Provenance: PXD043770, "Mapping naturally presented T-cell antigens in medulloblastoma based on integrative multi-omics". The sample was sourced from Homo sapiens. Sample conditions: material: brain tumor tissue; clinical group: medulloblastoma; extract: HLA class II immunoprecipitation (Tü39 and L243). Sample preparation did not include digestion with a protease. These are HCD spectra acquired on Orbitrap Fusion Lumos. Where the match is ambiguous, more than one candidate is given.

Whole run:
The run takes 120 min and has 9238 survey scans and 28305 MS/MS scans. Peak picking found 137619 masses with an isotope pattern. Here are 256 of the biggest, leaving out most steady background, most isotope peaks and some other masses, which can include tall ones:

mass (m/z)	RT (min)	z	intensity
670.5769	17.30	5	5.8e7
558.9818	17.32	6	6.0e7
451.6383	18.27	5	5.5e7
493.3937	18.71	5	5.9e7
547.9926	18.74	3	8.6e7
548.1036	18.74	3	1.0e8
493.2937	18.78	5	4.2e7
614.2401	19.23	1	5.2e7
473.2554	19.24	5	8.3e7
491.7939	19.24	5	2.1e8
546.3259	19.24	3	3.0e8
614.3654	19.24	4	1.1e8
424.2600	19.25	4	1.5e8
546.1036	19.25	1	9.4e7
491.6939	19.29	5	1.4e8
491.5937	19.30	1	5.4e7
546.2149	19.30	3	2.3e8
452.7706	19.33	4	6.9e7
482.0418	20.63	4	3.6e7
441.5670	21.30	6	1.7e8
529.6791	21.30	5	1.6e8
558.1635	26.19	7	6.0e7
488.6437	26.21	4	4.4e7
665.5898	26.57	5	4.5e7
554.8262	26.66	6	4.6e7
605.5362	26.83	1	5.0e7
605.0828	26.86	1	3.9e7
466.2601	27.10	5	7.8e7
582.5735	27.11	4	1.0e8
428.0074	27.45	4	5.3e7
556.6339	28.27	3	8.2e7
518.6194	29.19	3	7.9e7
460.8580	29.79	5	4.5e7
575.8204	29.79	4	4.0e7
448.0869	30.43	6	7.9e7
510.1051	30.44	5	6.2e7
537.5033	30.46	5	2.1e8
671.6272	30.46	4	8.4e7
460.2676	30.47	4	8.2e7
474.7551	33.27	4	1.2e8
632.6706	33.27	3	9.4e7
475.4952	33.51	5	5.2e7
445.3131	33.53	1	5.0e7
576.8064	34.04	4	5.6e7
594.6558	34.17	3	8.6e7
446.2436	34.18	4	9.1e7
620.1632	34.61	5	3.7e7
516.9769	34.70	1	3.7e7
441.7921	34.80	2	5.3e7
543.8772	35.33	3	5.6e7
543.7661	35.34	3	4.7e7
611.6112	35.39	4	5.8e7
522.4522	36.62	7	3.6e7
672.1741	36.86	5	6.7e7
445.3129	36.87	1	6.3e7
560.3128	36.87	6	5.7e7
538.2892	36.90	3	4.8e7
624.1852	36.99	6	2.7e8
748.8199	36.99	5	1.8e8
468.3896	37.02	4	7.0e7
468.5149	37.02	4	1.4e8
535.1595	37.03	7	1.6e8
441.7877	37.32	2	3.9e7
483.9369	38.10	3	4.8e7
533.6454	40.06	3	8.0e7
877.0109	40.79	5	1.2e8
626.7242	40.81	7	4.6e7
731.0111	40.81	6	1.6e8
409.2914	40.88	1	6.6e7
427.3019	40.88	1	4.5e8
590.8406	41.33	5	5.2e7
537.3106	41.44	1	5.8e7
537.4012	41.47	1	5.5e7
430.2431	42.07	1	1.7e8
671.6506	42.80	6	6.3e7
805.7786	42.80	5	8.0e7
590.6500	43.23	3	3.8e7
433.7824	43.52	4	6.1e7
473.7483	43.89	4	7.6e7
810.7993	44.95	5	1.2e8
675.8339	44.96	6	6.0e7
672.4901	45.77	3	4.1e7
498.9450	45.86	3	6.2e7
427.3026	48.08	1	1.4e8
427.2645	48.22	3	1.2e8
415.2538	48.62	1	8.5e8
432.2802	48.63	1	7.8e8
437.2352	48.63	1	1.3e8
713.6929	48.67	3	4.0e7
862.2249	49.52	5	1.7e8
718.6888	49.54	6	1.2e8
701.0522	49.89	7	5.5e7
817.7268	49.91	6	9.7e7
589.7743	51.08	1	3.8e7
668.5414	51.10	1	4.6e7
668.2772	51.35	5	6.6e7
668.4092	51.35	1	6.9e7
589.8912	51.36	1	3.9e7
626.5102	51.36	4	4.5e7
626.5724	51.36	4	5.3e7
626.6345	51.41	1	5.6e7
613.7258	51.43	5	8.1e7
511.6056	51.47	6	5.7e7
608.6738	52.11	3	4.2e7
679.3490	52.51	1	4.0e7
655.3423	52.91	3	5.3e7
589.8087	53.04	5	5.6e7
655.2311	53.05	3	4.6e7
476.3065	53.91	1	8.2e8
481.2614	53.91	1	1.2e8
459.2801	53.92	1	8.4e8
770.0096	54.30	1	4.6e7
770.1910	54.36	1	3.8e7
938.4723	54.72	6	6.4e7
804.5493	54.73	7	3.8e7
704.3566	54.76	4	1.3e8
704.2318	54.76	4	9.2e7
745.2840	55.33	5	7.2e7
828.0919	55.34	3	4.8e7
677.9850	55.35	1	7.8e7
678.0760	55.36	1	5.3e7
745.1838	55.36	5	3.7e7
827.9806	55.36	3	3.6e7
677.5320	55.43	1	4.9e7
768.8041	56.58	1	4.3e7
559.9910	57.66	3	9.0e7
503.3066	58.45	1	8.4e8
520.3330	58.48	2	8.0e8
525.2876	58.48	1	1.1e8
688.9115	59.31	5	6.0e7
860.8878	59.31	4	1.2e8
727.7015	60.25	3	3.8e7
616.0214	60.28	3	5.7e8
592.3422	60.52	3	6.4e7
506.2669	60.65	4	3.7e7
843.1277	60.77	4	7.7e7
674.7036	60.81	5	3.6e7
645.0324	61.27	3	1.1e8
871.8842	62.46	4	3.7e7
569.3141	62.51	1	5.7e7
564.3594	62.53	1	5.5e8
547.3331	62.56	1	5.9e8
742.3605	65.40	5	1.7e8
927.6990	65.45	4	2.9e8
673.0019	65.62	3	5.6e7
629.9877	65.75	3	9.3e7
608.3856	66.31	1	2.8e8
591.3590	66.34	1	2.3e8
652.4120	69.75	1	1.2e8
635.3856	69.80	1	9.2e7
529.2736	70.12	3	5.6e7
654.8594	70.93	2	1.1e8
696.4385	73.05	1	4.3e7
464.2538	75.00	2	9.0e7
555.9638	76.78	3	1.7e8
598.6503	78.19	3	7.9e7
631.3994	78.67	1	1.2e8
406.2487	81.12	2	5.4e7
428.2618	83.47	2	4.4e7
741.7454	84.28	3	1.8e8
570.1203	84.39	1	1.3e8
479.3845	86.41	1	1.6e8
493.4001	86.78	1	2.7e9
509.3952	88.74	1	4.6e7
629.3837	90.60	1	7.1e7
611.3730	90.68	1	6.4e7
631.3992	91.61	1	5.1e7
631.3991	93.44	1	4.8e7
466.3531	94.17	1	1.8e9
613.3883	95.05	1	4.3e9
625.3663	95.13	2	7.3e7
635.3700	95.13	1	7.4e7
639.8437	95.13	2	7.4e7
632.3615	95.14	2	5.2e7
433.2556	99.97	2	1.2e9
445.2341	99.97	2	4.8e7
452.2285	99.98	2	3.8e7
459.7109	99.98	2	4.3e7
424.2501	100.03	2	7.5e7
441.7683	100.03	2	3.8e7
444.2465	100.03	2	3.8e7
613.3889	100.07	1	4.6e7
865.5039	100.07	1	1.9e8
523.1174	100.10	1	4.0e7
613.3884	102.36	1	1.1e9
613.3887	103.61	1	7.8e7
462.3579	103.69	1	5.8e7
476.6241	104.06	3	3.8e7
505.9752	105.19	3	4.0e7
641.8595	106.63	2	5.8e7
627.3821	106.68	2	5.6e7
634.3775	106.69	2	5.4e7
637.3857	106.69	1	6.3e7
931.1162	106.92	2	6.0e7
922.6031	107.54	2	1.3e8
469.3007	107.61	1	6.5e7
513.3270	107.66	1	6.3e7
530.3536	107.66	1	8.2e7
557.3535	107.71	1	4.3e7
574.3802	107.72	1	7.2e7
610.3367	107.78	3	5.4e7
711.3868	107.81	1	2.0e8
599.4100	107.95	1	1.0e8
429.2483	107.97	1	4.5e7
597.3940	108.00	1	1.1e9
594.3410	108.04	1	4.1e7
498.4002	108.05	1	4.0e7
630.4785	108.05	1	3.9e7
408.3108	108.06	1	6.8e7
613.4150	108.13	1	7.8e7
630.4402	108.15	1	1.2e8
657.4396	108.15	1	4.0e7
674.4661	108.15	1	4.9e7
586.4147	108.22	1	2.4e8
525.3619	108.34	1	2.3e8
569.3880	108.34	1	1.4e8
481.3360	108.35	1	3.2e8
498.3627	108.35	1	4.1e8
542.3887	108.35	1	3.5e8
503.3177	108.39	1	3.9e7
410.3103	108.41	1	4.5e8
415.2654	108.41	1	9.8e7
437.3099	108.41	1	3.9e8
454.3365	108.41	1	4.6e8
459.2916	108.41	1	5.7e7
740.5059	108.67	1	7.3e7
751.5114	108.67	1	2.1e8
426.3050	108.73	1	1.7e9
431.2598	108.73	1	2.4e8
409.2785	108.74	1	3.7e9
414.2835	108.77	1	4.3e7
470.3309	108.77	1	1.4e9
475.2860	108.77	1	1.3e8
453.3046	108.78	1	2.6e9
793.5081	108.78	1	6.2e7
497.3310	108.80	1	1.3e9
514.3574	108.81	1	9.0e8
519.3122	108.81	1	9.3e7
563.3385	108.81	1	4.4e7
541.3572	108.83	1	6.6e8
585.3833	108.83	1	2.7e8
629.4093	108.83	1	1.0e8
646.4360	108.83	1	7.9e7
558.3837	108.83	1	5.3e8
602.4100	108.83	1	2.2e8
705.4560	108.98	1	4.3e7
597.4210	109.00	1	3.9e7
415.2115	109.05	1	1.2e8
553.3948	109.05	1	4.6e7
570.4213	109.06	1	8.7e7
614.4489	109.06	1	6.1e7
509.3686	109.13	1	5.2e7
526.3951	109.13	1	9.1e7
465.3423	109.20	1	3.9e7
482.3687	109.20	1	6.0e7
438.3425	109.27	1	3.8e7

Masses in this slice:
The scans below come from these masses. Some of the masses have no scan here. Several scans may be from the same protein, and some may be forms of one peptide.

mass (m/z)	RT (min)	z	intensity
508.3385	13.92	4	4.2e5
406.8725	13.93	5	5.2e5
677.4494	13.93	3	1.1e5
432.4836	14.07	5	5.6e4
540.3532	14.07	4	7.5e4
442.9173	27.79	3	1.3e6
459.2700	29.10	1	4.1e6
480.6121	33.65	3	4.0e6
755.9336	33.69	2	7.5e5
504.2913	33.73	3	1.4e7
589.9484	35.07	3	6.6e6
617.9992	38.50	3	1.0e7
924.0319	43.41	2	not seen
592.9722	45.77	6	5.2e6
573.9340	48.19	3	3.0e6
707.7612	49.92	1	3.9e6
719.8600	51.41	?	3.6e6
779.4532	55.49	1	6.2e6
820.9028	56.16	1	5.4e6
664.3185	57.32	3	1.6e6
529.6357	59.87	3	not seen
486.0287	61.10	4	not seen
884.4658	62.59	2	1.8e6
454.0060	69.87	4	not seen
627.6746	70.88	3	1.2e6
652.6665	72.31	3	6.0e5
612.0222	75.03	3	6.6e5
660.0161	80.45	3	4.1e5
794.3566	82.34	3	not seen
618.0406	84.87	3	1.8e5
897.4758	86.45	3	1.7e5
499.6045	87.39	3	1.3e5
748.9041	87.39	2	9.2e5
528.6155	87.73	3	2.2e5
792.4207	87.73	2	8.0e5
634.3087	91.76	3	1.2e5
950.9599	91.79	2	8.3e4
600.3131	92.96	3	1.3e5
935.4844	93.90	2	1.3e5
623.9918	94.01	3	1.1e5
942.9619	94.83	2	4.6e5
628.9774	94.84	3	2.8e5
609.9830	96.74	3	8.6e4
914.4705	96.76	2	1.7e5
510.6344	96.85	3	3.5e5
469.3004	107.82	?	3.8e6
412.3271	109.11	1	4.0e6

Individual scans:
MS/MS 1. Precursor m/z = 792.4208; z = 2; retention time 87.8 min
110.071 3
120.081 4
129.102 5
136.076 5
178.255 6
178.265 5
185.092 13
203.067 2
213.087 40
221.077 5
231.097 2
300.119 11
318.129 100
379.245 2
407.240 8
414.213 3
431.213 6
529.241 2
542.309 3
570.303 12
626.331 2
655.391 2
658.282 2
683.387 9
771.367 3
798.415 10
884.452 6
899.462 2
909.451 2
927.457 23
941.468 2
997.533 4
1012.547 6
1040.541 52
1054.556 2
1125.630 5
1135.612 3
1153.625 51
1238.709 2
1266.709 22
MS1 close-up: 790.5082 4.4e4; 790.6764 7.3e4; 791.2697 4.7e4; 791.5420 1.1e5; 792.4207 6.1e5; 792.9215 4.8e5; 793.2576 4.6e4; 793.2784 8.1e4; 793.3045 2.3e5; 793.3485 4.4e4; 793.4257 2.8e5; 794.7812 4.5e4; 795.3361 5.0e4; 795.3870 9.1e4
Explained peaks: y2 = 221.077; y3 = 318.129; y4 = 431.213; b4 = 407.240; b5 = 570.303; b6 = 683.387; b7 = 798.415; b8 = 927.457; b9 = 1040.541; b10 = 1153.625; b11 = 1266.709; y2-H2O = 203.067; y3-H2O = 300.119; b8-H2O = 909.451; b10-H2O = 1135.612; a2 = 129.102; a4 = 379.245; a5 = 542.309; a6 = 655.391; a8 = 899.462; a9 = 1012.547; a10 = 1125.630; a11 = 1238.709; internal-PD-CO = 185.092; internal-PD = 213.087; internal-IHY = 414.213; internal-HYID = 529.241; imm. H = 110.071; imm. Y = 136.076
Candidate peptides:
1. GVIHYIDELLIPDS (99%)

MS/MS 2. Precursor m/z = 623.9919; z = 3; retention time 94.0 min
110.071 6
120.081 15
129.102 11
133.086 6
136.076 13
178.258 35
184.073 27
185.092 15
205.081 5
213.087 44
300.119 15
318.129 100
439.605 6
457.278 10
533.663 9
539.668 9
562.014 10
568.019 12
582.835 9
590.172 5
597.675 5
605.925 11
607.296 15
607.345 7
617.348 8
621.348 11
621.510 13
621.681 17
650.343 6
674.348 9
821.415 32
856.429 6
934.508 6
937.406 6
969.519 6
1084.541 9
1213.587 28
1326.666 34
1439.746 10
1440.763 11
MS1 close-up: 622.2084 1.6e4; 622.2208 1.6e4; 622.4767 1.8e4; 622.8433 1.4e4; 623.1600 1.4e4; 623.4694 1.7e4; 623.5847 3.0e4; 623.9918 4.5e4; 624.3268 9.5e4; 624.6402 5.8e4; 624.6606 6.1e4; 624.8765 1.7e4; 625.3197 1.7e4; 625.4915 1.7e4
Against scan 1, the neutral mass is about 286.13 Da heavier. The peaks in common include that scan's y3. Moved by the same mass: that scan's b5 to 856.429 (b8 here), b6 to 969.519 (b9 here), b7 to 1084.541 (b10 here), b8 to 1213.587 (b11 here), b9 to 1326.666 (b12 here).
Explained peaks: y3 = 318.129; b8 = 856.429; b9 = 969.519; b10 = 1084.541; b11 = 1213.587; b11(2+) = 607.296; b12 = 1326.666; b13 = 1439.746; y3-H2O = 300.119; imm. H = 110.071; imm. Y = 136.076
Candidate peptides:
1. ATNGVIHYIDELLIPDS (90%)

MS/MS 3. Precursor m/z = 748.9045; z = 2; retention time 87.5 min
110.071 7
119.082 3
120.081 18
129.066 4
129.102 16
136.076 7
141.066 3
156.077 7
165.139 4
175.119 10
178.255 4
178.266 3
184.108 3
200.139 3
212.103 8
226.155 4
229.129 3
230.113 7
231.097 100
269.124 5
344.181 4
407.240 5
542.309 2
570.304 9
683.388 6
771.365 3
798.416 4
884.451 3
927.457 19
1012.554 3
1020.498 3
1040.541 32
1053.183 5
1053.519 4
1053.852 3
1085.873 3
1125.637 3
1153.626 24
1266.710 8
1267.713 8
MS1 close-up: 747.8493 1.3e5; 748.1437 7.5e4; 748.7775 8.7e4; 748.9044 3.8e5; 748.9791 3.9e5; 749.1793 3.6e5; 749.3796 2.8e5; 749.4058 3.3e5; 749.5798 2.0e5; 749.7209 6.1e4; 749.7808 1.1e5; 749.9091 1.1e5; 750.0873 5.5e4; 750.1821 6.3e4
Against scan 1, this peptide measures about 87.03 Da lighter. Recurring here: that scan's b4, b5, b6, b7, b8, b9, b10 and b11. Shifted by that mass: scan 1's y3 to 231.097 (y2 here), y4 to 344.181 (y3 here).
Explained peaks: y2 = 231.097; y3 = 344.181; b4 = 407.240; b5 = 570.304; b6 = 683.388; b7 = 798.416; b8 = 927.457; b9 = 1040.541; b10 = 1153.626; b11 = 1266.710; a2 = 129.102; a5 = 542.309; a10 = 1125.637; imm. H = 110.071; imm. Y = 136.076; b11 13C = 1267.713
Candidate peptides:
1. GVIHYIDELLIPD (99%)

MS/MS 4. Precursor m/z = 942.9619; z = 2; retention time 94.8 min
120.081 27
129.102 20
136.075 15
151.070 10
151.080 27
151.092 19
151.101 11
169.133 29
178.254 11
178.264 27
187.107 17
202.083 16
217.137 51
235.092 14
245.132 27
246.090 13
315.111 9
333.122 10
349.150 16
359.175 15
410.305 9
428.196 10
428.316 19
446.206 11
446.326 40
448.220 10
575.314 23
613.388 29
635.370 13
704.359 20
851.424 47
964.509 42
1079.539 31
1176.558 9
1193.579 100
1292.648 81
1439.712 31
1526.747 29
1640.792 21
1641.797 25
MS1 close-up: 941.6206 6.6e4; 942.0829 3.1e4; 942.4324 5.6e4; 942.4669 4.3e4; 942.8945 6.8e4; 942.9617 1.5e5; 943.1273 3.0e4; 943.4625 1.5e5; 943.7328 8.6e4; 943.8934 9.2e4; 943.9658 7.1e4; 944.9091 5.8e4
Explained peaks: y2 = 235.092; y5 = 575.314; y6 = 704.359; y7 = 851.424; y8 = 964.509; y9 = 1079.539; y10 = 1193.579; y11 = 1292.648; y12 = 1439.712; y13 = 1526.747; y14 = 1640.792; b2 = 245.132; b3 = 359.175; b4 = 446.206; y10-NH3 = 1176.558; b4-H2O = 428.196; a2 = 217.137; internal-NS = 202.083; internal-MN = 246.090; internal-MNS-H2O = 315.111; internal-MNS = 333.122; internal-NSF = 349.150; internal-NSFV = 448.220; imm. F = 120.081; y14 13C = 1641.797
Candidate peptides:
1. IMNSFVNDIFERIASE (99%)

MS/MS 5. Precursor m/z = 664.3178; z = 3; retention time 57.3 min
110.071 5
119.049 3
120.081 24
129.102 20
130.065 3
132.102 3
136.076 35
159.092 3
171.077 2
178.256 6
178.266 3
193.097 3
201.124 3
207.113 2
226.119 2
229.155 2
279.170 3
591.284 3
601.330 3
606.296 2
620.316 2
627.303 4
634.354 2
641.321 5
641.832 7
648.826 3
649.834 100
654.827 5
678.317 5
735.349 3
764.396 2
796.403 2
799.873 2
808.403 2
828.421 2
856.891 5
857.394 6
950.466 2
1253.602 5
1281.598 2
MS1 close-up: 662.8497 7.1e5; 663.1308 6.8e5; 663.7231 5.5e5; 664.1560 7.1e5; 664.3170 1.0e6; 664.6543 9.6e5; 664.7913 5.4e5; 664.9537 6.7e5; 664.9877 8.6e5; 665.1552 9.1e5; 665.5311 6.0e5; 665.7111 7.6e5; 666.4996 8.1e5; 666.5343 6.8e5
Explained peaks: y1 = 132.102; y2 = 279.170; b7 = 601.330; b8 = 764.396; b10 = 950.466; b14(2+) = 735.349; b15(2+) = 799.873; b16(2+) = 856.891; imm. F = 120.081; imm. Y = 136.076; b16(2+) 13C = 857.394
Candidate peptides:
1. GTGGKSIYGEKFEDENFI (90%)

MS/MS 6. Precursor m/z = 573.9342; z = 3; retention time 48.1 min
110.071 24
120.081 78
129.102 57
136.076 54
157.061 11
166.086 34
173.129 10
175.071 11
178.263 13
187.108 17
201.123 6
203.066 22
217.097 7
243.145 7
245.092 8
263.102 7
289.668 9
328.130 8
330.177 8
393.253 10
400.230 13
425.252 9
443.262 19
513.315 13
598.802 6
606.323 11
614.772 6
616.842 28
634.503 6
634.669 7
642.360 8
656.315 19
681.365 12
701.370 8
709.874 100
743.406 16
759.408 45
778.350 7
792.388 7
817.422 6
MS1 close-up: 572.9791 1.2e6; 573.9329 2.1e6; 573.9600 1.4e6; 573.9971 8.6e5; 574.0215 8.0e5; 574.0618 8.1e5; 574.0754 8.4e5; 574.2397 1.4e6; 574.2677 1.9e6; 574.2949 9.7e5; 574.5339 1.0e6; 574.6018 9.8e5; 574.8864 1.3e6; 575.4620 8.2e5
Explained peaks: y1 = 166.086; b3 = 243.145; b4 = 330.177; b5 = 443.262; b6 = 606.323; b8 = 792.388; b11(2+) = 598.802; b12(2+) = 656.315; y2-NH3 = 263.102; b5-H2O = 425.252; imm. F = 120.081; imm. Y = 136.076
Candidate peptides:
1. GGKSIYGEKFEDENF (99%)

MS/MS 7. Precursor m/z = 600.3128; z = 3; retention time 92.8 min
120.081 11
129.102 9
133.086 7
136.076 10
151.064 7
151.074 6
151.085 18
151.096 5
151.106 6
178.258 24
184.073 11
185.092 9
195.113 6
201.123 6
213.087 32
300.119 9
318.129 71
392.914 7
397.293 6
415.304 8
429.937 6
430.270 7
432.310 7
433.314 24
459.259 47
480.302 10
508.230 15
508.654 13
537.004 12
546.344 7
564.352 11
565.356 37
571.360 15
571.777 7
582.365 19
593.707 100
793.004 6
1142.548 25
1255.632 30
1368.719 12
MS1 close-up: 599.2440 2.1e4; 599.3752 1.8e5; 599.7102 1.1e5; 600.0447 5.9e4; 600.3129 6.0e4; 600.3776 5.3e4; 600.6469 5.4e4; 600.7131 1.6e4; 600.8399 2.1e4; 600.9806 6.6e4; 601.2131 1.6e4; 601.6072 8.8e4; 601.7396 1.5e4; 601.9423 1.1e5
Relative to scan 2, this peptide measures about 71.04 Da lighter. The peaks in common include that scan's y3. Shifted by that mass, divided by the ion's charge: that scan's b11 to 1142.548 (b10 here), b11(2+) to 571.777 (b10(2+) here), b12 to 1255.632 (b11 here), b13 to 1368.719 (b12 here).
Explained peaks: y3 = 318.129; b10 = 1142.548; b10(2+) = 571.777; b11 = 1255.632; b12 = 1368.719; y3-H2O = 300.119; imm. Y = 136.076
Candidate peptides:
1. TNGVIHYIDELLIPDS (90%)

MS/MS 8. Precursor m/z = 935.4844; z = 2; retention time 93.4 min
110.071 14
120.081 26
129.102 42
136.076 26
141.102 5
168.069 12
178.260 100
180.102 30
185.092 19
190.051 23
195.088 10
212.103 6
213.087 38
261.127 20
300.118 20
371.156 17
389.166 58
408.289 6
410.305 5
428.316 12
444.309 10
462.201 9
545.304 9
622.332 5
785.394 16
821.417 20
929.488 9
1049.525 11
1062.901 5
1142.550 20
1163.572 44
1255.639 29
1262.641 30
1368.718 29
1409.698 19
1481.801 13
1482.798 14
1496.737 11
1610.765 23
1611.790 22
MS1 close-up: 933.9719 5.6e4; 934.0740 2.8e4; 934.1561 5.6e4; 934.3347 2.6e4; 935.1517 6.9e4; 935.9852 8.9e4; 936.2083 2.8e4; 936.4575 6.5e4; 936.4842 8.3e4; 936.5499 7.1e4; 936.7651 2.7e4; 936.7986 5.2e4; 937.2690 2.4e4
Relative to scan 7, this peptide measures about 71.04 Da heavier. Recurring here: scan 7's b10, b11 and b12. Shifted by that mass: scan 7's y3 to 389.166 (y4 here).
Explained peaks: y4 = 389.166; b6 = 622.332; b7 = 785.394; b10 = 1142.550; b11 = 1255.639; b12 = 1368.718; b13 = 1481.801; y4-H2O = 371.156; internal-PDS = 300.118; imm. H = 110.071; imm. Y = 136.076; b13 13C = 1482.798
Candidate peptides:
1. TNGVIHYIDELLIPDSA (90%)
Probably mixed in: IM[+15.9949]NSFVNDIFERIAGE/2 at m/z 935.96, with b2 = 261.127; b4 = 462.201; y5 = 545.304; y7 = 821.417; y9 = 1049.525; y10 = 1163.572; y11 = 1262.641; y13 = 1496.737

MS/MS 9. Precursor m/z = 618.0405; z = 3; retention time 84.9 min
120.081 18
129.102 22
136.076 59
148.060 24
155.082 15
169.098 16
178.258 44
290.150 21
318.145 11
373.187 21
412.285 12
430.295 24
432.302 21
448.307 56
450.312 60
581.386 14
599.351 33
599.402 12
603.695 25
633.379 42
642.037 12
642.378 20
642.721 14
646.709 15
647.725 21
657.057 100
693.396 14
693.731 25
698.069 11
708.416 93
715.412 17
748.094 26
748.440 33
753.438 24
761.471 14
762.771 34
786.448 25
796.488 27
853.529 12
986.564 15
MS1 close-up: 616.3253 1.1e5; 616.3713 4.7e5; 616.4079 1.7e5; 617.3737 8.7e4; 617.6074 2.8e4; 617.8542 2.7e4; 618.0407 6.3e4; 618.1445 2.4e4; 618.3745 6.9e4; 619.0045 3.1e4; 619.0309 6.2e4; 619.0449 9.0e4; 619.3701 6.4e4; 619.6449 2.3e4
Explained peaks: y1 = 148.060; y6 = 715.412; y7 = 786.448; y9 = 986.564; b2 = 169.098; b15(2+) = 796.488; imm. F = 120.081
Candidate peptides:
1. APLPKFLVSLALRNALE (90%)

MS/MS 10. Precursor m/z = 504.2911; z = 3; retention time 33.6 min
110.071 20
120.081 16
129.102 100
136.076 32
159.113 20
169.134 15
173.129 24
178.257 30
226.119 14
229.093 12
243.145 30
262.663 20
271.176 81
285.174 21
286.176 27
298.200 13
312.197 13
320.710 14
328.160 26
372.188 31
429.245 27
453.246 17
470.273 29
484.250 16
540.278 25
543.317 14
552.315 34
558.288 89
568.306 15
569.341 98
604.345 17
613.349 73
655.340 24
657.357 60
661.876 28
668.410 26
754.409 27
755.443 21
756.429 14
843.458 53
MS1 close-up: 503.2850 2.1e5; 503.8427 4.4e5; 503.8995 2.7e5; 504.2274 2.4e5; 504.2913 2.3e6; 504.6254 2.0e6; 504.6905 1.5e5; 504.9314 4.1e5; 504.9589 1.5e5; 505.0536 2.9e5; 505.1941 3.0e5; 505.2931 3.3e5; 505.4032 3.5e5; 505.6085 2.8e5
Explained peaks: y3 = 286.176; y5 = 543.317; y6 = 657.357; y7 = 756.429; y8 = 843.458; b4 = 470.273; b5 = 569.341; b5(2+) = 285.174; b6 = 668.410; b7 = 755.443; b11(2+) = 613.349; b12(2+) = 661.876; b4-NH3 = 453.246; b5-NH3 = 552.315; b11-H2O(2+) = 604.345; internal-NN = 229.093; internal-KN = 243.145; internal-NNV = 328.160; internal-NKE = 372.188; internal-SVNK = 429.245
Candidate peptides:
1. LKNNVVSVNKEPVA (99%)

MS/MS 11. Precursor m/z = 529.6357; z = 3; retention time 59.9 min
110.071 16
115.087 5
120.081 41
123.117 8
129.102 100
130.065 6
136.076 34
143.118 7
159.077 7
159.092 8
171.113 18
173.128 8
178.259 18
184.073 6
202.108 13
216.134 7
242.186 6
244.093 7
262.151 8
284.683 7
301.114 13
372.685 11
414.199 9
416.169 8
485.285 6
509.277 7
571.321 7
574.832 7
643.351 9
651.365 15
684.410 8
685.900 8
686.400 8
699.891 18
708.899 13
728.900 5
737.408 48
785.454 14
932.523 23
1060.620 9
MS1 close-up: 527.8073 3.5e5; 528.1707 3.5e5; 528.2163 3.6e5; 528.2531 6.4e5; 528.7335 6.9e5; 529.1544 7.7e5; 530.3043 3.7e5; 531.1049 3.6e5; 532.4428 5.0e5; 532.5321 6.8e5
Explained peaks: y5 = 571.321; y6 = 684.410; y7 = 785.454; y8 = 932.523; y9 = 1060.620; y12(2+) = 708.899; y13(2+) = 737.408; b2 = 171.113; b4 = 414.199; b11(2+) = 651.365; b12(2+) = 699.891; y13-NH3(2+) = 728.900; b5-H2O = 509.277; a2 = 143.118; internal-IK = 242.186; internal-NE = 244.093; internal-GNE = 301.114; imm. F = 120.081
Candidate peptides:
1. LGNEIKFTIREPLG (99%)

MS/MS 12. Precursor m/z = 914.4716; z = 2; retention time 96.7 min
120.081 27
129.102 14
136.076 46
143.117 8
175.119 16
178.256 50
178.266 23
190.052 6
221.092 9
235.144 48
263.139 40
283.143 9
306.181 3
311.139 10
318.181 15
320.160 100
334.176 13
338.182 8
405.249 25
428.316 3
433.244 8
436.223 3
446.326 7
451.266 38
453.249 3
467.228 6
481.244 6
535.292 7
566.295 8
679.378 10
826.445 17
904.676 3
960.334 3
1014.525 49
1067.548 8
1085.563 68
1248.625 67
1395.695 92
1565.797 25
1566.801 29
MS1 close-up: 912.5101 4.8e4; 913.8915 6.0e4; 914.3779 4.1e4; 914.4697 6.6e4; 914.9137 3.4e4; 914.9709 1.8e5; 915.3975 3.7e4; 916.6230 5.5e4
Explained peaks: y1 = 175.119; y2 = 338.182; y3 = 451.266; y4 = 566.295; y5 = 679.378; y6 = 826.445; y8 = 1014.525; y9 = 1085.563; y10 = 1248.625; y11 = 1395.695; y13 = 1565.797; b2 = 263.139; b3 = 320.160; b4 = 433.244; y9-H2O = 1067.548; a2 = 235.144; a4 = 405.249; internal-YG = 221.092; internal-FY-CO = 283.143; internal-FY = 311.139; internal-GIF = 318.181; internal-YGI = 334.176; internal-YGIF = 481.244; imm. F = 120.081; imm. Y = 136.076; y13 13C = 1566.801
Candidate peptides:
1. VYGIFYATSFLDLYR (99%)

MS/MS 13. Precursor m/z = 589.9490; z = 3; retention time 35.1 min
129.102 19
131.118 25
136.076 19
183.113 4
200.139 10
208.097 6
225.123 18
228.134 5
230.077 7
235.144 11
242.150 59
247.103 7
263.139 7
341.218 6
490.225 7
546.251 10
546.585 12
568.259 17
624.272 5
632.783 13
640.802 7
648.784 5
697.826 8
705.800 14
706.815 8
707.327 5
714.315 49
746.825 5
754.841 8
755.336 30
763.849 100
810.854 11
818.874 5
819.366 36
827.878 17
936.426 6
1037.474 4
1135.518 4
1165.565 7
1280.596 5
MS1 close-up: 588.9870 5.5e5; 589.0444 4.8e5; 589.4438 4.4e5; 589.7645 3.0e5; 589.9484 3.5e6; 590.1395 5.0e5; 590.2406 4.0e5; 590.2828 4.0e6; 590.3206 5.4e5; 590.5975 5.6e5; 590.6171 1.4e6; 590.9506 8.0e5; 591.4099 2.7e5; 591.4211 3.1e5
Explained peaks: y2 = 247.103; y4 = 490.225; y10 = 1135.518; y10(2+) = 568.259; y11(2+) = 632.783; y12(2+) = 714.315; y13(2+) = 763.849; y14(2+) = 827.878; b2 = 242.150; b3 = 341.218; y2-NH3 = 230.077; y11-NH3(2+) = 624.272; y12-NH3(2+) = 705.800; y13-H2O(2+) = 754.841; y13-NH3(2+) = 755.336; y14-H2O(2+) = 818.874; y14-NH3(2+) = 819.366; b2-NH3 = 225.123; internal-QV-CO = 200.139; internal-QV = 228.134; internal-VY-CO = 235.144; internal-VY = 263.139; imm. Y = 136.076
Candidate peptides:
1. IQVYEGERAMTKDNN (99%)

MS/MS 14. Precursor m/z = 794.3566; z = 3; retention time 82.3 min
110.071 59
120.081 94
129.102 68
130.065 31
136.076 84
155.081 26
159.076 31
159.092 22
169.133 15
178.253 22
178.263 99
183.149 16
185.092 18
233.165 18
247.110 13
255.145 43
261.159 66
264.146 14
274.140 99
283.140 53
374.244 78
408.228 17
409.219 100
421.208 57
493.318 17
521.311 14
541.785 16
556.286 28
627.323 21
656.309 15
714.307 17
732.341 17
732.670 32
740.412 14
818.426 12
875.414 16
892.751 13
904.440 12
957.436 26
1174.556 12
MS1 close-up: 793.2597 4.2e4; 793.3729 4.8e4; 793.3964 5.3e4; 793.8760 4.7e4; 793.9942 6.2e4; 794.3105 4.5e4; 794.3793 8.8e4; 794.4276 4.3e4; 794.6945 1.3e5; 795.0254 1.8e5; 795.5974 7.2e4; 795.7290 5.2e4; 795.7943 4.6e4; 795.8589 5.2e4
Explained peaks: y2 = 255.145; y4 = 409.219; y5 = 556.286; y6 = 627.323; y7 = 740.412; y11 = 1174.556; y12(2+) = 656.309; y16(2+) = 875.414; y20(3+) = 732.341; a2 = 159.076; internal-PGQ = 283.140; imm. H = 110.071; imm. F = 120.081; imm. Y = 136.076; y20(3+) 13C = 732.670
Candidate peptides:
1. DAPGQYGAYFHDDGFLAFPGHV (90%)

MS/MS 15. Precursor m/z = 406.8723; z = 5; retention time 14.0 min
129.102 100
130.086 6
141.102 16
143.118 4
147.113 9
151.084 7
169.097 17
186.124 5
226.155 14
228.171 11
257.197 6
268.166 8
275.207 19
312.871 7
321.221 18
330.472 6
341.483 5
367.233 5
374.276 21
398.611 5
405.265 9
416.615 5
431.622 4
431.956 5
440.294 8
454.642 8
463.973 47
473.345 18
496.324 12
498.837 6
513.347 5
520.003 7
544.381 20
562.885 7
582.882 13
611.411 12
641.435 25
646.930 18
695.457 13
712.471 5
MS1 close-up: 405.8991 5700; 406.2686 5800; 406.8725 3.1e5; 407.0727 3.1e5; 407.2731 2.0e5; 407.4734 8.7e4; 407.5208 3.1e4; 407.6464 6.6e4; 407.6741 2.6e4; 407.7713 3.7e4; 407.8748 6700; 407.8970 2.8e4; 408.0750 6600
Explained peaks: y1 = 147.113; y2 = 275.207; y3 = 374.276; y4 = 473.345; y5 = 544.381; y6 = 641.435; y6(2+) = 321.221; y7 = 712.471; y8(2+) = 405.265; y13(2+) = 646.930; y13(3+) = 431.622; b2 = 226.155; b12(2+) = 611.411; b13(3+) = 440.294; b14(2+) = 695.457; b14(3+) = 463.973; b15(3+) = 496.324; b16(3+) = 520.003; y1-H2O = 129.102; y1-NH3 = 130.086; y2-H2O = 257.197; internal-AP-CO = 141.102; internal-AP = 169.097; internal-KG = 186.124; internal-KV = 228.171; internal-VAP = 268.166; internal-PAVV = 367.233; y13(3+) 13C = 431.956
Candidate peptides:
1. PKGKKAKGKKVAPAPAVVKK (99%)

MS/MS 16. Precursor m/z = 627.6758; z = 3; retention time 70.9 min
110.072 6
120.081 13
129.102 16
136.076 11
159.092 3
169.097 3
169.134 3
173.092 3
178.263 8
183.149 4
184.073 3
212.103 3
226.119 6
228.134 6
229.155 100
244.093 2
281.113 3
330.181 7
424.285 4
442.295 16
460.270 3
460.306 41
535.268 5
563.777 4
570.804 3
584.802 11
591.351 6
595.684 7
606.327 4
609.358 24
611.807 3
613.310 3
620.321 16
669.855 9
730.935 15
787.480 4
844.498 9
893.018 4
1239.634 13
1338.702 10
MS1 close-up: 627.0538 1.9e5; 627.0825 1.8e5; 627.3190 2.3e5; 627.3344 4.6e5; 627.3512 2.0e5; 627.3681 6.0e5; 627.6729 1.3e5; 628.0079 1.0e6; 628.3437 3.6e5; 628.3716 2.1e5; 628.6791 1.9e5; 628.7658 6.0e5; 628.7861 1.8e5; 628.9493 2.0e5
Explained peaks: y2 = 229.155; b2 = 228.134; b9(2+) = 535.268; b10(2+) = 584.802; b11 = 1239.634; b11(2+) = 620.321; b12 = 1338.702; b12(2+) = 669.855; b11-NH3(2+) = 611.807; internal-AP = 169.097; internal-GAP = 226.119; internal-NE = 244.093
Candidate peptides:
1. LNEEEIRANVAVVSGAPL (90%)

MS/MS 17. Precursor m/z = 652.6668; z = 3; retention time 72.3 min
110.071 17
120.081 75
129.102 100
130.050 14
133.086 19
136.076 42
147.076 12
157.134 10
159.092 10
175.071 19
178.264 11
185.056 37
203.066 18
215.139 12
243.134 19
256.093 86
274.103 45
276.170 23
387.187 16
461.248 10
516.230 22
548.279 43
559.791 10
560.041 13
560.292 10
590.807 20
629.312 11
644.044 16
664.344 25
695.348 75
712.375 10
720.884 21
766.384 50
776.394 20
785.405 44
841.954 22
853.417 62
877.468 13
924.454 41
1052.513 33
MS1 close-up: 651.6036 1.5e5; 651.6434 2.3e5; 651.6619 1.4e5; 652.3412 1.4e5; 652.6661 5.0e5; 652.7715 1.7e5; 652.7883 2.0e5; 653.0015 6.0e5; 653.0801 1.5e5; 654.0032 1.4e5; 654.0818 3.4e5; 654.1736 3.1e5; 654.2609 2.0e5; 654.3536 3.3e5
Explained peaks: y1 = 147.076; y4 = 461.248; y5 = 548.279; y6 = 695.348; y7 = 766.384; y8 = 853.417; y9 = 924.454; y10 = 1052.513; y11(2+) = 590.807; y12(2+) = 664.344; y13(2+) = 720.884; y14(2+) = 785.405; y15(2+) = 841.954; y16(2+) = 877.468; b2 = 203.066; b3 = 274.103; b4 = 387.187; b5 = 516.230; b6 = 629.312; y1-NH3 = 130.050; y13-NH3(2+) = 712.375; b2-H2O = 185.056; b3-H2O = 256.093; a2 = 175.071; internal-LE-CO = 215.139; internal-LE = 243.134; internal-FK = 276.170; imm. F = 120.081
Candidate peptides:
1. DSALEIFKQASAFSRASQ (99%)

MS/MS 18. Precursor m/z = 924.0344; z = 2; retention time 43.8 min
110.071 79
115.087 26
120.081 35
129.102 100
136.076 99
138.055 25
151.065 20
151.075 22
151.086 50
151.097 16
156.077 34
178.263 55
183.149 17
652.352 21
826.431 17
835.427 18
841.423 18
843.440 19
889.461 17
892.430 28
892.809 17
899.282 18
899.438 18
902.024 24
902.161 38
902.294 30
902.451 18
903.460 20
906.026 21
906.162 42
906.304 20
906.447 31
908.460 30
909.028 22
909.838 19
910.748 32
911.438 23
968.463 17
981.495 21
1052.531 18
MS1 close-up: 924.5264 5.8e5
Explained peaks: none
Candidate peptides: no peptide assigned

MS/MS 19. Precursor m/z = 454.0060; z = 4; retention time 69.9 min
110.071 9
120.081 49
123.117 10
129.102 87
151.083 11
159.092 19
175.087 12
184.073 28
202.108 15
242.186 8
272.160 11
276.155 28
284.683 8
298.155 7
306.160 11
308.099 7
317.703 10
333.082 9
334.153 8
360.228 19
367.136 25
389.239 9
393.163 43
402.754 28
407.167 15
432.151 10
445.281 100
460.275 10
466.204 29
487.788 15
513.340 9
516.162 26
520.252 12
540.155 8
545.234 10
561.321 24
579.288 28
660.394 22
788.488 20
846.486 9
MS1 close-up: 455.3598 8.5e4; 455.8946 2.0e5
Explained peaks: y2 = 276.155; y3 = 389.239; y4 = 460.275; y6 = 660.394; y7 = 788.488; y8(2+) = 487.788; y9(2+) = 561.321; b3 = 367.136; b3(2+) = 184.073; b4 = 466.204; b5 = 579.288; internal-SLA = 272.160; imm. H = 110.071; imm. F = 120.081; imm. W = 159.092
Candidate peptides:
1. NDHVLLFWKSLALKE (99%)

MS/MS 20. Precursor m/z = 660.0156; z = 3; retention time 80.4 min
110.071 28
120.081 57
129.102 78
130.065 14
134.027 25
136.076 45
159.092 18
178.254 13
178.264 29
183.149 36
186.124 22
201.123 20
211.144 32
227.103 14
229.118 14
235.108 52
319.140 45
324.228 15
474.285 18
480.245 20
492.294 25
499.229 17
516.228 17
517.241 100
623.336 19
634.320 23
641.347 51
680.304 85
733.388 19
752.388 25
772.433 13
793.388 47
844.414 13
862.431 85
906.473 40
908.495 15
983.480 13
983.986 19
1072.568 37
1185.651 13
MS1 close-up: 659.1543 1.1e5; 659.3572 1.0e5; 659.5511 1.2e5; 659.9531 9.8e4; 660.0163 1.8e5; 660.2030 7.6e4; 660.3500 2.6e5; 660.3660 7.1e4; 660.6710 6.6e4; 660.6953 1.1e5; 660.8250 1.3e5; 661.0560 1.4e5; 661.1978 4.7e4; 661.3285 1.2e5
Explained peaks: y2 = 319.140; y4 = 517.241; y5 = 680.304; y6 = 793.388; y7 = 906.473; b2 = 229.118; b7 = 733.388; b8 = 862.431; b9(2+) = 480.245; b10 = 1072.568; b11 = 1185.651; y4-H2O = 499.229; b8-H2O = 844.414; a2 = 201.123; internal-PL-CO = 183.149; internal-PL = 211.144; internal-EP = 227.103; internal-FS = 235.108; internal-PLL = 324.228; imm. H = 110.071; imm. F = 120.081; imm. Y = 136.076
Candidate peptides:
1. DLKAFSAEPLLIYPTHY (99%)

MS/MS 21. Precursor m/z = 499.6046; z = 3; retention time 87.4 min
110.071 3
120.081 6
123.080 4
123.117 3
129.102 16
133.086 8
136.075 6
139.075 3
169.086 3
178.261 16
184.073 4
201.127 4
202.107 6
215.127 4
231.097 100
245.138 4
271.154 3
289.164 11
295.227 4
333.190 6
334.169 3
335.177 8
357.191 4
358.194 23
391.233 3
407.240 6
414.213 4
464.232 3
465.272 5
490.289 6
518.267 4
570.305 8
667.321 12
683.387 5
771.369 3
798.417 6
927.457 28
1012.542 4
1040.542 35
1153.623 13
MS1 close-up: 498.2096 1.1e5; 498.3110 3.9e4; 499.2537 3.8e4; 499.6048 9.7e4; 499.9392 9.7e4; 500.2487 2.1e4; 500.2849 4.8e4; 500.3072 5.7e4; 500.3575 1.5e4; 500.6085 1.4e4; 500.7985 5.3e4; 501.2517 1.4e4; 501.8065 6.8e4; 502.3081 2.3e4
Same neutral mass as scan 3, in a different charge state and at about the same time. Recurring here: that scan's b4, b5, b6, b7, b8, b9, b10 and y2.
Explained peaks: y2 = 231.097; b4 = 407.240; b5 = 570.305; b6 = 683.387; b7 = 798.417; b8 = 927.457; b8(2+) = 464.232; b9 = 1040.542; b10 = 1153.623; b6-H2O(2+) = 333.190; a2 = 129.102; a9 = 1012.542; internal-IHY = 414.213; imm. H = 110.071; imm. Y = 136.075
Candidate peptides:
1. GVIHYIDELLIPD (99%)

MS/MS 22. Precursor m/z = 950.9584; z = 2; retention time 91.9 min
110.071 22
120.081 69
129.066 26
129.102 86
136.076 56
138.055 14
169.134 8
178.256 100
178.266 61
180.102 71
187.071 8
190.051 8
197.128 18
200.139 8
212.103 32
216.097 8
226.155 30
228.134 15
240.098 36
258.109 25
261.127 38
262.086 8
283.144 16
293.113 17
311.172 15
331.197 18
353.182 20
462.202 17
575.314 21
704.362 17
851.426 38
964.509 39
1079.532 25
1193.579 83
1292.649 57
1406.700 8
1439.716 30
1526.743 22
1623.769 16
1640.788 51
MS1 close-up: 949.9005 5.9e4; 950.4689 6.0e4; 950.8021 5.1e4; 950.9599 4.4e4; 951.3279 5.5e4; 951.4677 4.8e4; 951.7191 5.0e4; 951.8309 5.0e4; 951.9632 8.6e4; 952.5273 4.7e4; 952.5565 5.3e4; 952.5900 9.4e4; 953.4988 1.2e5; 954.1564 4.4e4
Against scan 4, the neutral mass is about 15.99 Da heavier. Recurring here: that scan's y7, y8, y9, y10, y11, y12, y13 and y14. Moved by the same mass: that scan's b2 to 261.127, b4 to 462.202.
Explained peaks: y5 = 575.314; y6 = 704.362; y7 = 851.426; y8 = 964.509; y9 = 1079.532; y10 = 1193.579; y11 = 1292.649; y12 = 1439.716; y13 = 1526.743; y14 = 1640.788; b2 = 261.127; b4 = 462.202; y14-NH3 = 1623.769; b2-CH4SO = 197.128; b3-CH4SO = 311.172; internal-M[+15.9949]N = 262.086; imm. F = 120.081
Candidate peptides:
1. IM[+15.9949]NSFVNDIFERIASE (99%)

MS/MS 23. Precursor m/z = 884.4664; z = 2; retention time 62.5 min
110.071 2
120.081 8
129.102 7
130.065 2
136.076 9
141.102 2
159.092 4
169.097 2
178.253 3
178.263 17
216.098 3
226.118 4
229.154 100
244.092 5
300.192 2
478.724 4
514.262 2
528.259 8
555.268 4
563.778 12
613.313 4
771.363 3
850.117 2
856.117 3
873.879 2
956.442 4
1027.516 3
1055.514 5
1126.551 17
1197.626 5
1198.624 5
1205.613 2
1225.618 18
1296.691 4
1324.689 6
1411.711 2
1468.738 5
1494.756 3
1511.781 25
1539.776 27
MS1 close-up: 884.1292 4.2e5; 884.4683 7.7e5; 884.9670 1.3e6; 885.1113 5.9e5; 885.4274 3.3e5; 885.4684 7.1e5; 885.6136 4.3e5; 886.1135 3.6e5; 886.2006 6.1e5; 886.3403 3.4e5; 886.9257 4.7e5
Relative to scan 16, the neutral mass is about 113.09 Da lighter. The peaks in common include scan 16's y2. Moved by the same mass, divided by the ion's charge: that scan's b9(2+) to 478.724 (b8(2+) here), b10(2+) to 528.259 (b9(2+) here), b11 to 1126.551 (b10 here), b11(2+) to 563.778 (b10(2+) here), b12 to 1225.618 (b11 here).
Explained peaks: y2 = 229.154; y3 = 300.192; b2 = 244.092; b6 = 771.363; b8 = 956.442; b8(2+) = 478.724; b9 = 1055.514; b9(2+) = 528.259; b10 = 1126.551; b10(2+) = 563.778; b11 = 1225.618; b11(2+) = 613.313; b12 = 1324.689; b13 = 1411.711; b14 = 1468.738; b15 = 1539.776; b10-NH3(2+) = 555.268; a2 = 216.098; a9 = 1027.516; a11 = 1197.626; a12 = 1296.691; a15 = 1511.781; internal-AP-CO = 141.102; internal-AP = 169.097; internal-GAP = 226.118; a11 13C = 1198.624
Candidate peptides:
1. NEEEIRANVAVVSGAPL (99%)

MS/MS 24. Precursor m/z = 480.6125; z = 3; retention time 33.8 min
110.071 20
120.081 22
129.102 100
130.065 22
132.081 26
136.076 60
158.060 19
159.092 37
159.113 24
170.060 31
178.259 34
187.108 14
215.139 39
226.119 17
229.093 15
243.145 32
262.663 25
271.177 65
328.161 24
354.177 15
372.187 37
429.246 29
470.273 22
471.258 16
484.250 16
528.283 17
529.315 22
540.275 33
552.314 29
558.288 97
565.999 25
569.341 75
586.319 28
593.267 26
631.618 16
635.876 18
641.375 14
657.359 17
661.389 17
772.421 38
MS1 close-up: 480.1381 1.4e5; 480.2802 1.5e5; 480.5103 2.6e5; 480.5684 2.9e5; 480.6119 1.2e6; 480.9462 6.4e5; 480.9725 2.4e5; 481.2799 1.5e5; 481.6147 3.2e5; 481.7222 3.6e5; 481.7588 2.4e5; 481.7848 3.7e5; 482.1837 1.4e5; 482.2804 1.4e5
Against scan 10, this peptide measures about 71.04 Da lighter. Recurring here: scan 10's b4 and b5. Shifted by that mass: that scan's y3 to 215.139 (y2 here), y6 to 586.319 (y5 here), y8 to 772.421 (y7 here).
Explained peaks: y2 = 215.139; y5 = 586.319; y7 = 772.421; b4 = 470.273; b5 = 569.341; b5-NH3 = 552.314
Candidate peptides:
1. LKNNVVSVNKEPV (90%)

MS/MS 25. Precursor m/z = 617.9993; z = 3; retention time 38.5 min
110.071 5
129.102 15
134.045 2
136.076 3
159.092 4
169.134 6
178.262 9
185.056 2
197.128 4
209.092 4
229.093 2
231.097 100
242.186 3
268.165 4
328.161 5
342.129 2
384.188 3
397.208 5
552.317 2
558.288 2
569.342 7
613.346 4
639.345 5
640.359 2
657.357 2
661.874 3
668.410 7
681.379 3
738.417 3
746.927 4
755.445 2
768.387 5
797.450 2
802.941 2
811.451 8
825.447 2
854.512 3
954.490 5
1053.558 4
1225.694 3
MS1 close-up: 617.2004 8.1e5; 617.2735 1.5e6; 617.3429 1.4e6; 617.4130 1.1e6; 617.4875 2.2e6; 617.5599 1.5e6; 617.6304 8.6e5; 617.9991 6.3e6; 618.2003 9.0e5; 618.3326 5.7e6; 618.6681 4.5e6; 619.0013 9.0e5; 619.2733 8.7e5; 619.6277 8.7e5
Relative to scan 10, the neutral mass is about 341.12 Da heavier. Shared peaks include that scan's b5, b6, b7, b11(2+) and b12(2+).
Explained peaks: y1 = 134.045; y2 = 231.097; b2 = 242.186; b5 = 569.342; b6 = 668.410; b7 = 755.445; b8 = 854.512; b11 = 1225.694; b11(2+) = 613.346; b12(2+) = 661.874; b14(2+) = 746.927; b15(2+) = 811.451; y3-H2O = 342.129; b5-NH3 = 552.317; b7-NH3 = 738.417; b15-NH3(2+) = 802.941; internal-PV-CO = 169.134; internal-PV = 197.128; internal-NN = 229.093; internal-PVA = 268.165; internal-NNV = 328.161; internal-EPVA = 397.208
Candidate peptides:
1. LKNNVVSVNKEPVAEPD (98%)

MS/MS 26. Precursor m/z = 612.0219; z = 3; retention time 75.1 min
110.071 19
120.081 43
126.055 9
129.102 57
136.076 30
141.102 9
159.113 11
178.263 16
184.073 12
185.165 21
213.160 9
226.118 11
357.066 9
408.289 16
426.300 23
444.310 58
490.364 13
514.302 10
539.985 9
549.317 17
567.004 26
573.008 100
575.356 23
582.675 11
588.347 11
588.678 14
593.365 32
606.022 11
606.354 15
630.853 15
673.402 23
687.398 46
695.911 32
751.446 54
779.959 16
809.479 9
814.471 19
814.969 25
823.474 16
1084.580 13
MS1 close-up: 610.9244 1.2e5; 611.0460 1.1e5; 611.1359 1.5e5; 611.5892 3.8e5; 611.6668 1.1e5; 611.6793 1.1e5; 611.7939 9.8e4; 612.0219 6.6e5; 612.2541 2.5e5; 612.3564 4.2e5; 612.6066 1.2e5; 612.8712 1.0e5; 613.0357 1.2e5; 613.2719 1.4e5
Explained peaks: y15(3+) = 588.347; b10(2+) = 630.853; b11(2+) = 687.398; b12(2+) = 751.446; b13(2+) = 779.959; b14(2+) = 823.474; b14-H2O(2+) = 814.471; b14-NH3(2+) = 814.969; prec-H2O(3+) = 606.022; prec-NH3(3+) = 606.354; imm. F = 120.081; y15(3+) 13C = 588.678
Candidate peptides:
1. ARVWSLMRFLIKGSVA (90%)

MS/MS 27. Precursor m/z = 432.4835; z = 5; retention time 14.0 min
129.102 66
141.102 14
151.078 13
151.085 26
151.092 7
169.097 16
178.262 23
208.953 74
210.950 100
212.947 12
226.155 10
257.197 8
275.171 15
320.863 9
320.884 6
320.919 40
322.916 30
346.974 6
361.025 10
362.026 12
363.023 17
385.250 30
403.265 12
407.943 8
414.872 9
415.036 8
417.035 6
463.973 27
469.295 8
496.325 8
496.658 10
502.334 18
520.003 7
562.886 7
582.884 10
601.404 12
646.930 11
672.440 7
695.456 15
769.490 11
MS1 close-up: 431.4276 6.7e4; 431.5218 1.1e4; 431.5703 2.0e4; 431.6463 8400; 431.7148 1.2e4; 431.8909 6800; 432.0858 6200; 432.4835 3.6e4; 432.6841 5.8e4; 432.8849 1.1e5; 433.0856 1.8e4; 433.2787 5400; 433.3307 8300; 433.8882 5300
Relative to scan 15, the neutral mass is about 128.06 Da heavier. The peaks in common include that scan's b2, b14(2+), b14(3+), b15(3+) and b16(3+). Moved by the same mass: that scan's y1 to 275.171 (y2 here), y2 to 403.265 (y3 here), y3 to 502.334 (y4 here), y4 to 601.404 (y5 here), y5 to 672.440 (y6 here).
Explained peaks: y2 = 275.171; y3 = 403.265; y4 = 502.334; y5 = 601.404; y6 = 672.440; y7 = 769.490; y7(2+) = 385.250; y9(2+) = 469.295; b2 = 226.155; b12(3+) = 407.943; b14(2+) = 695.456; b14(3+) = 463.973; b15(3+) = 496.325; b16(3+) = 520.003; b15(3+) 13C = 496.658
Candidate peptides:
1. PKGKKAKGKKVAPAPAVVKKQ (90%)

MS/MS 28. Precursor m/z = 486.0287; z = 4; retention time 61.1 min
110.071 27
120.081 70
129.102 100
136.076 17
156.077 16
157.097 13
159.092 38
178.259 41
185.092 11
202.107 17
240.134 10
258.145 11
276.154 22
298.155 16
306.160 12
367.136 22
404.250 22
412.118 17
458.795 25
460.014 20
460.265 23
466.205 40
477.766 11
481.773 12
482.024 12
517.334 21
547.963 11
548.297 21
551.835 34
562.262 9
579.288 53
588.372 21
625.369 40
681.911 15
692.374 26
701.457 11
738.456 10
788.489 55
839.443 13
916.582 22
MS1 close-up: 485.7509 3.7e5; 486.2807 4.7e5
Compared with scan 19, this peptide measures about 128.09 Da heavier. Recurring here: that scan's b3, b4 and b5. Moved by the same mass: that scan's y2 to 404.250 (y3 here), y3 to 517.334 (y4 here), y4 to 588.372 (y5 here), y6 to 788.489 (y7 here), y7 to 916.582 (y8 here).
Explained peaks: y2 = 276.154; y3 = 404.250; y4 = 517.334; y5 = 588.372; y6 = 701.457; y7 = 788.489; y8 = 916.582; y8(2+) = 458.795; y9(2+) = 551.835; y10(2+) = 625.369; y11(2+) = 681.911; y12(2+) = 738.456; b3 = 367.136; b4 = 466.205; b5 = 579.288; b6 = 692.374; b7 = 839.443; y1-H2O = 129.102; y2-H2O = 258.145; b5-NH3 = 562.262; prec-NH3(4+) = 481.773; imm. H = 110.071; imm. F = 120.081; imm. W = 159.092; prec-NH3(4+) 13C = 482.024
Candidate peptides:
1. NDHVLLFWKSLALKEK (99%)

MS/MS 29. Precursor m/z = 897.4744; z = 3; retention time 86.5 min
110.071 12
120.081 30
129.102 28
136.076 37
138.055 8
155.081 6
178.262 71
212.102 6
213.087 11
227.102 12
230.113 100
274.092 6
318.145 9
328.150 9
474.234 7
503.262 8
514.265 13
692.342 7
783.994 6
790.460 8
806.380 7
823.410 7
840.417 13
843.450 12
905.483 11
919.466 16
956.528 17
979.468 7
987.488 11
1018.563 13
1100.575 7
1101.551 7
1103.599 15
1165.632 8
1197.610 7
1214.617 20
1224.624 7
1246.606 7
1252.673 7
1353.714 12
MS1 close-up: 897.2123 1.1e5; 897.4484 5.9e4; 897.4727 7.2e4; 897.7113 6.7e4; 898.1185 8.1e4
Explained peaks: y6 = 790.460; y7 = 905.483; y8 = 1018.563; y9 = 1165.632; y10 = 1252.673; y11 = 1353.714; b2 = 155.081; b8 = 843.450; b9 = 956.528; b10 = 1103.599; y1-H2O = 129.102; imm. F = 120.081; imm. Y = 136.076
Candidate peptides:
1. GPRNVVYGIFYATSFLDLYRNPK (90%)

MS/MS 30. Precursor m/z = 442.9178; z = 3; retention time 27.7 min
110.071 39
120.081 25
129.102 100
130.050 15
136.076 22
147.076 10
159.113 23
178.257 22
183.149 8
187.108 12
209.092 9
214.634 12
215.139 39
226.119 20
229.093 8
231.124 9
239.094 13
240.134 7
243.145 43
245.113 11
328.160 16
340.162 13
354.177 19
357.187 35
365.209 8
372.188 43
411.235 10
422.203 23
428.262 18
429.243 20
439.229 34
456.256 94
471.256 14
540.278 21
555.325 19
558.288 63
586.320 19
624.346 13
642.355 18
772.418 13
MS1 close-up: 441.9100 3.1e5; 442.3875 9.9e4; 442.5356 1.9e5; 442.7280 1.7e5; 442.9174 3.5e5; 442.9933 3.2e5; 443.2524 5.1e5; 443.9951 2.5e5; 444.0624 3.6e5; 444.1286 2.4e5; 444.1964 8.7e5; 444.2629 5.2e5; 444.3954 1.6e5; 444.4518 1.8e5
Compared with scan 24, the neutral mass is about 113.08 Da lighter. Shared peaks include scan 24's y2, y5 and y7. Shifted by that mass: that scan's b4 to 357.187 (b3 here), b5 to 456.256 (b4 here).
Explained peaks: y2 = 215.139; y5 = 586.320; y7 = 772.418; b2 = 243.145; b3 = 357.187; b4 = 456.256; b5 = 555.325; b6 = 642.355; b2-NH3 = 226.119; b3-NH3 = 340.162; b4-NH3 = 439.229; b6-H2O = 624.346; a4 = 428.262; internal-NNV = 328.160; internal-NKE-H2O = 354.177; internal-NKE = 372.188; internal-SVNK = 429.243; internal-VNKE = 471.256
Candidate peptides:
1. KNNVVSVNKEPV (99%)

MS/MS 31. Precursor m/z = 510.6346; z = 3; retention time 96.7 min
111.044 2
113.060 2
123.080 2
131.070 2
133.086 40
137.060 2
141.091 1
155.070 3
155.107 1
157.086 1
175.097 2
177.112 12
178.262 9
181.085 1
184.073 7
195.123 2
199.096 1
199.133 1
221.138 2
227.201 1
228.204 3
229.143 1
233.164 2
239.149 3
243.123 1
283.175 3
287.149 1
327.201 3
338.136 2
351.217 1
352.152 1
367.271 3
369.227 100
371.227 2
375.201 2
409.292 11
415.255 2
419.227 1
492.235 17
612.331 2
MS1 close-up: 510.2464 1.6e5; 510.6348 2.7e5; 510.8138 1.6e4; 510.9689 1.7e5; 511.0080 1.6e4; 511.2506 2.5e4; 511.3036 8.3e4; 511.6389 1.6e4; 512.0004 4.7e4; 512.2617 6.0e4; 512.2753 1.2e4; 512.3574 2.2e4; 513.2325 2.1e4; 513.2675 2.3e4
Explained peaks: none
Candidate peptides: no confident match

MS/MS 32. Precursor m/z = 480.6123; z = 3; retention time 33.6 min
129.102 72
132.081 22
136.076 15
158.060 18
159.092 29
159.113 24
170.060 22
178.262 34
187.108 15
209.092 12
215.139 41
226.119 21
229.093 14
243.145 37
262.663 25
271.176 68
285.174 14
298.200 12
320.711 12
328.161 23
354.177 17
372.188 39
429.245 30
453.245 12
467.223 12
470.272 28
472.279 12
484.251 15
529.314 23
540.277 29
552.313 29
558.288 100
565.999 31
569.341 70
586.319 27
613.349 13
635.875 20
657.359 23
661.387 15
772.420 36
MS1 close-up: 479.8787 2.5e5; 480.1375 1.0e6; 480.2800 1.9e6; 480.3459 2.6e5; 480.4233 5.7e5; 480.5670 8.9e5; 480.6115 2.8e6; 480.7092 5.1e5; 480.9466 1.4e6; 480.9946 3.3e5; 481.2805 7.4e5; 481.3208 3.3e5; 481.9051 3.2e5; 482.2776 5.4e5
The same precursor as scan 24 and at about the same time. Recurring here: scan 24's b4, b5, y2, y5 and y7.
Explained peaks: y2 = 215.139; y4 = 472.279; y5 = 586.319; y7 = 772.420; b4 = 470.272; b5 = 569.341; b5(2+) = 285.174; b11(2+) = 613.349; b4-NH3 = 453.245; b5-NH3 = 552.313; internal-NNV = 328.161; internal-NKE-H2O = 354.177; internal-NKE = 372.188; internal-SVNK = 429.245
Candidate peptides:
1. LKNNVVSVNKEPV (99%)

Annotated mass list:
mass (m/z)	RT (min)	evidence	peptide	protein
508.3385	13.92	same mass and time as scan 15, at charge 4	PKGKKAKGKKVAPAPAVVKK	RPL7A
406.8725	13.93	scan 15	PKGKKAKGKKVAPAPAVVKK	RPL7A
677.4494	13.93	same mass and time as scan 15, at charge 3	PKGKKAKGKKVAPAPAVVKK	RPL7A
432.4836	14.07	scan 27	PKGKKAKGKKVAPAPAVVKKQ	RPL7A
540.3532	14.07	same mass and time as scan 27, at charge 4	PKGKKAKGKKVAPAPAVVKKQ	RPL7A
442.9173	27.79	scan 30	KNNVVSVNKEPV	TGFBI
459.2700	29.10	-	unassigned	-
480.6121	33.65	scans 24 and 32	LKNNVVSVNKEPV	TGFBI
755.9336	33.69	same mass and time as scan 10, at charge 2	LKNNVVSVNKEPVA	TGFBI
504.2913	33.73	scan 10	LKNNVVSVNKEPVA	TGFBI
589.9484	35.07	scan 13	IQVYEGERAMTKDNN	HSPA1L (or a close relative)
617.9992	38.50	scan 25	LKNNVVSVNKEPVAEPD	TGFBI
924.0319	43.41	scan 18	unassigned	-
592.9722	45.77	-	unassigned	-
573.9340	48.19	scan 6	GGKSIYGEKFEDENF	PPIA
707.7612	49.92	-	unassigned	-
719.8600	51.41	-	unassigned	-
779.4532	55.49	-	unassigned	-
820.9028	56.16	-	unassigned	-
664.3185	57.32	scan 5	GTGGKSIYGEKFEDENFI	PPIA
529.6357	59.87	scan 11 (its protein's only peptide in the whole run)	LGNEIKFTIREPLG	TP53I11 (rests on one peptide)
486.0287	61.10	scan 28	NDHVLLFWKSLALKEK	SORL1
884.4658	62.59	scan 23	NEEEIRANVAVVSGAPL	SDCBP
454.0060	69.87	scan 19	NDHVLLFWKSLALKE	SORL1
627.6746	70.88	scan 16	LNEEEIRANVAVVSGAPL	SDCBP
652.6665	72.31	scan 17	DSALEIFKQASAFSRASQ	TGFBI
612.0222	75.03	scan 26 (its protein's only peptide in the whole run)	ARVWSLMRFLIKGSVA	MICOS13 (rests on one peptide)
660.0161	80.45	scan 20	DLKAFSAEPLLIYPTHY	COLGALT2
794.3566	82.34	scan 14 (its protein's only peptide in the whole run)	DAPGQYGAYFHDDGFLAFPGHV	HSPG2 (rests on one peptide)
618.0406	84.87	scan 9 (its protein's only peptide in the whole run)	APLPKFLVSLALRNALE	APOF (rests on one peptide)
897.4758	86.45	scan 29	GPRNVVYGIFYATSFLDLYRNPK	SORL1
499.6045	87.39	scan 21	GVIHYIDELLIPD	TGFBI
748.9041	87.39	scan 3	GVIHYIDELLIPD	TGFBI
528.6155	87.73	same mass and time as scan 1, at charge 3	GVIHYIDELLIPDS	TGFBI
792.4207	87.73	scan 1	GVIHYIDELLIPDS	TGFBI
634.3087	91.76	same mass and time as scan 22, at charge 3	IM[+15.9949]NSFVNDIFERIASE	H2BC13 (or a close relative)
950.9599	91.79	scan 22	IM[+15.9949]NSFVNDIFERIASE	H2BC13 (or a close relative)
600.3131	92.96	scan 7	TNGVIHYIDELLIPDS	TGFBI
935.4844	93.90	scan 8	TNGVIHYIDELLIPDSA	TGFBI
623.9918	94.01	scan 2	ATNGVIHYIDELLIPDS	TGFBI
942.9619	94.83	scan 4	IMNSFVNDIFERIASE	H2BC13 (or a close relative)
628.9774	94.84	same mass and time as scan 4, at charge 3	IMNSFVNDIFERIASE	H2BC13 (or a close relative)
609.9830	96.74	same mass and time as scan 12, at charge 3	VYGIFYATSFLDLYR	SORL1
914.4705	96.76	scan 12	VYGIFYATSFLDLYR	SORL1
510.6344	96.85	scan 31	unassigned	-
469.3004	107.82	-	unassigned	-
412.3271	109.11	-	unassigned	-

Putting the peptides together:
- Scans 1, 2, 3, 7, 8, 10, 17, 21, 24, 25, 30 and 32: 10 peptides of Transforming growth factor-beta-induced protein ig-h3 (TGFBI, Q15582). These scans cover residues 359-376, 601-617 and 648-665 of its 683 residues.
- Scans 5 and 6: 2 peptides of Peptidyl-prolyl cis-trans isomerase A (PPIA, P62937). These scans cover residues 72-89 of its 165 residues.
- Scans 12, 19, 28 and 29: 4 peptides of Sortilin-related receptor (SORL1, Q92673). These scans cover residues 1864-1886 and 2036-2051 of its 2214 residues.
- Scans 15 and 27: 2 peptides of Large ribosomal subunit protein eL8 (RPL7A, P62424). These scans cover residues 2-22 of its 266 residues.
- Scans 16 and 23: 2 peptides of Syntenin-1 (SDCBP, O00560). These scans cover residues 61-78 of its 298 residues.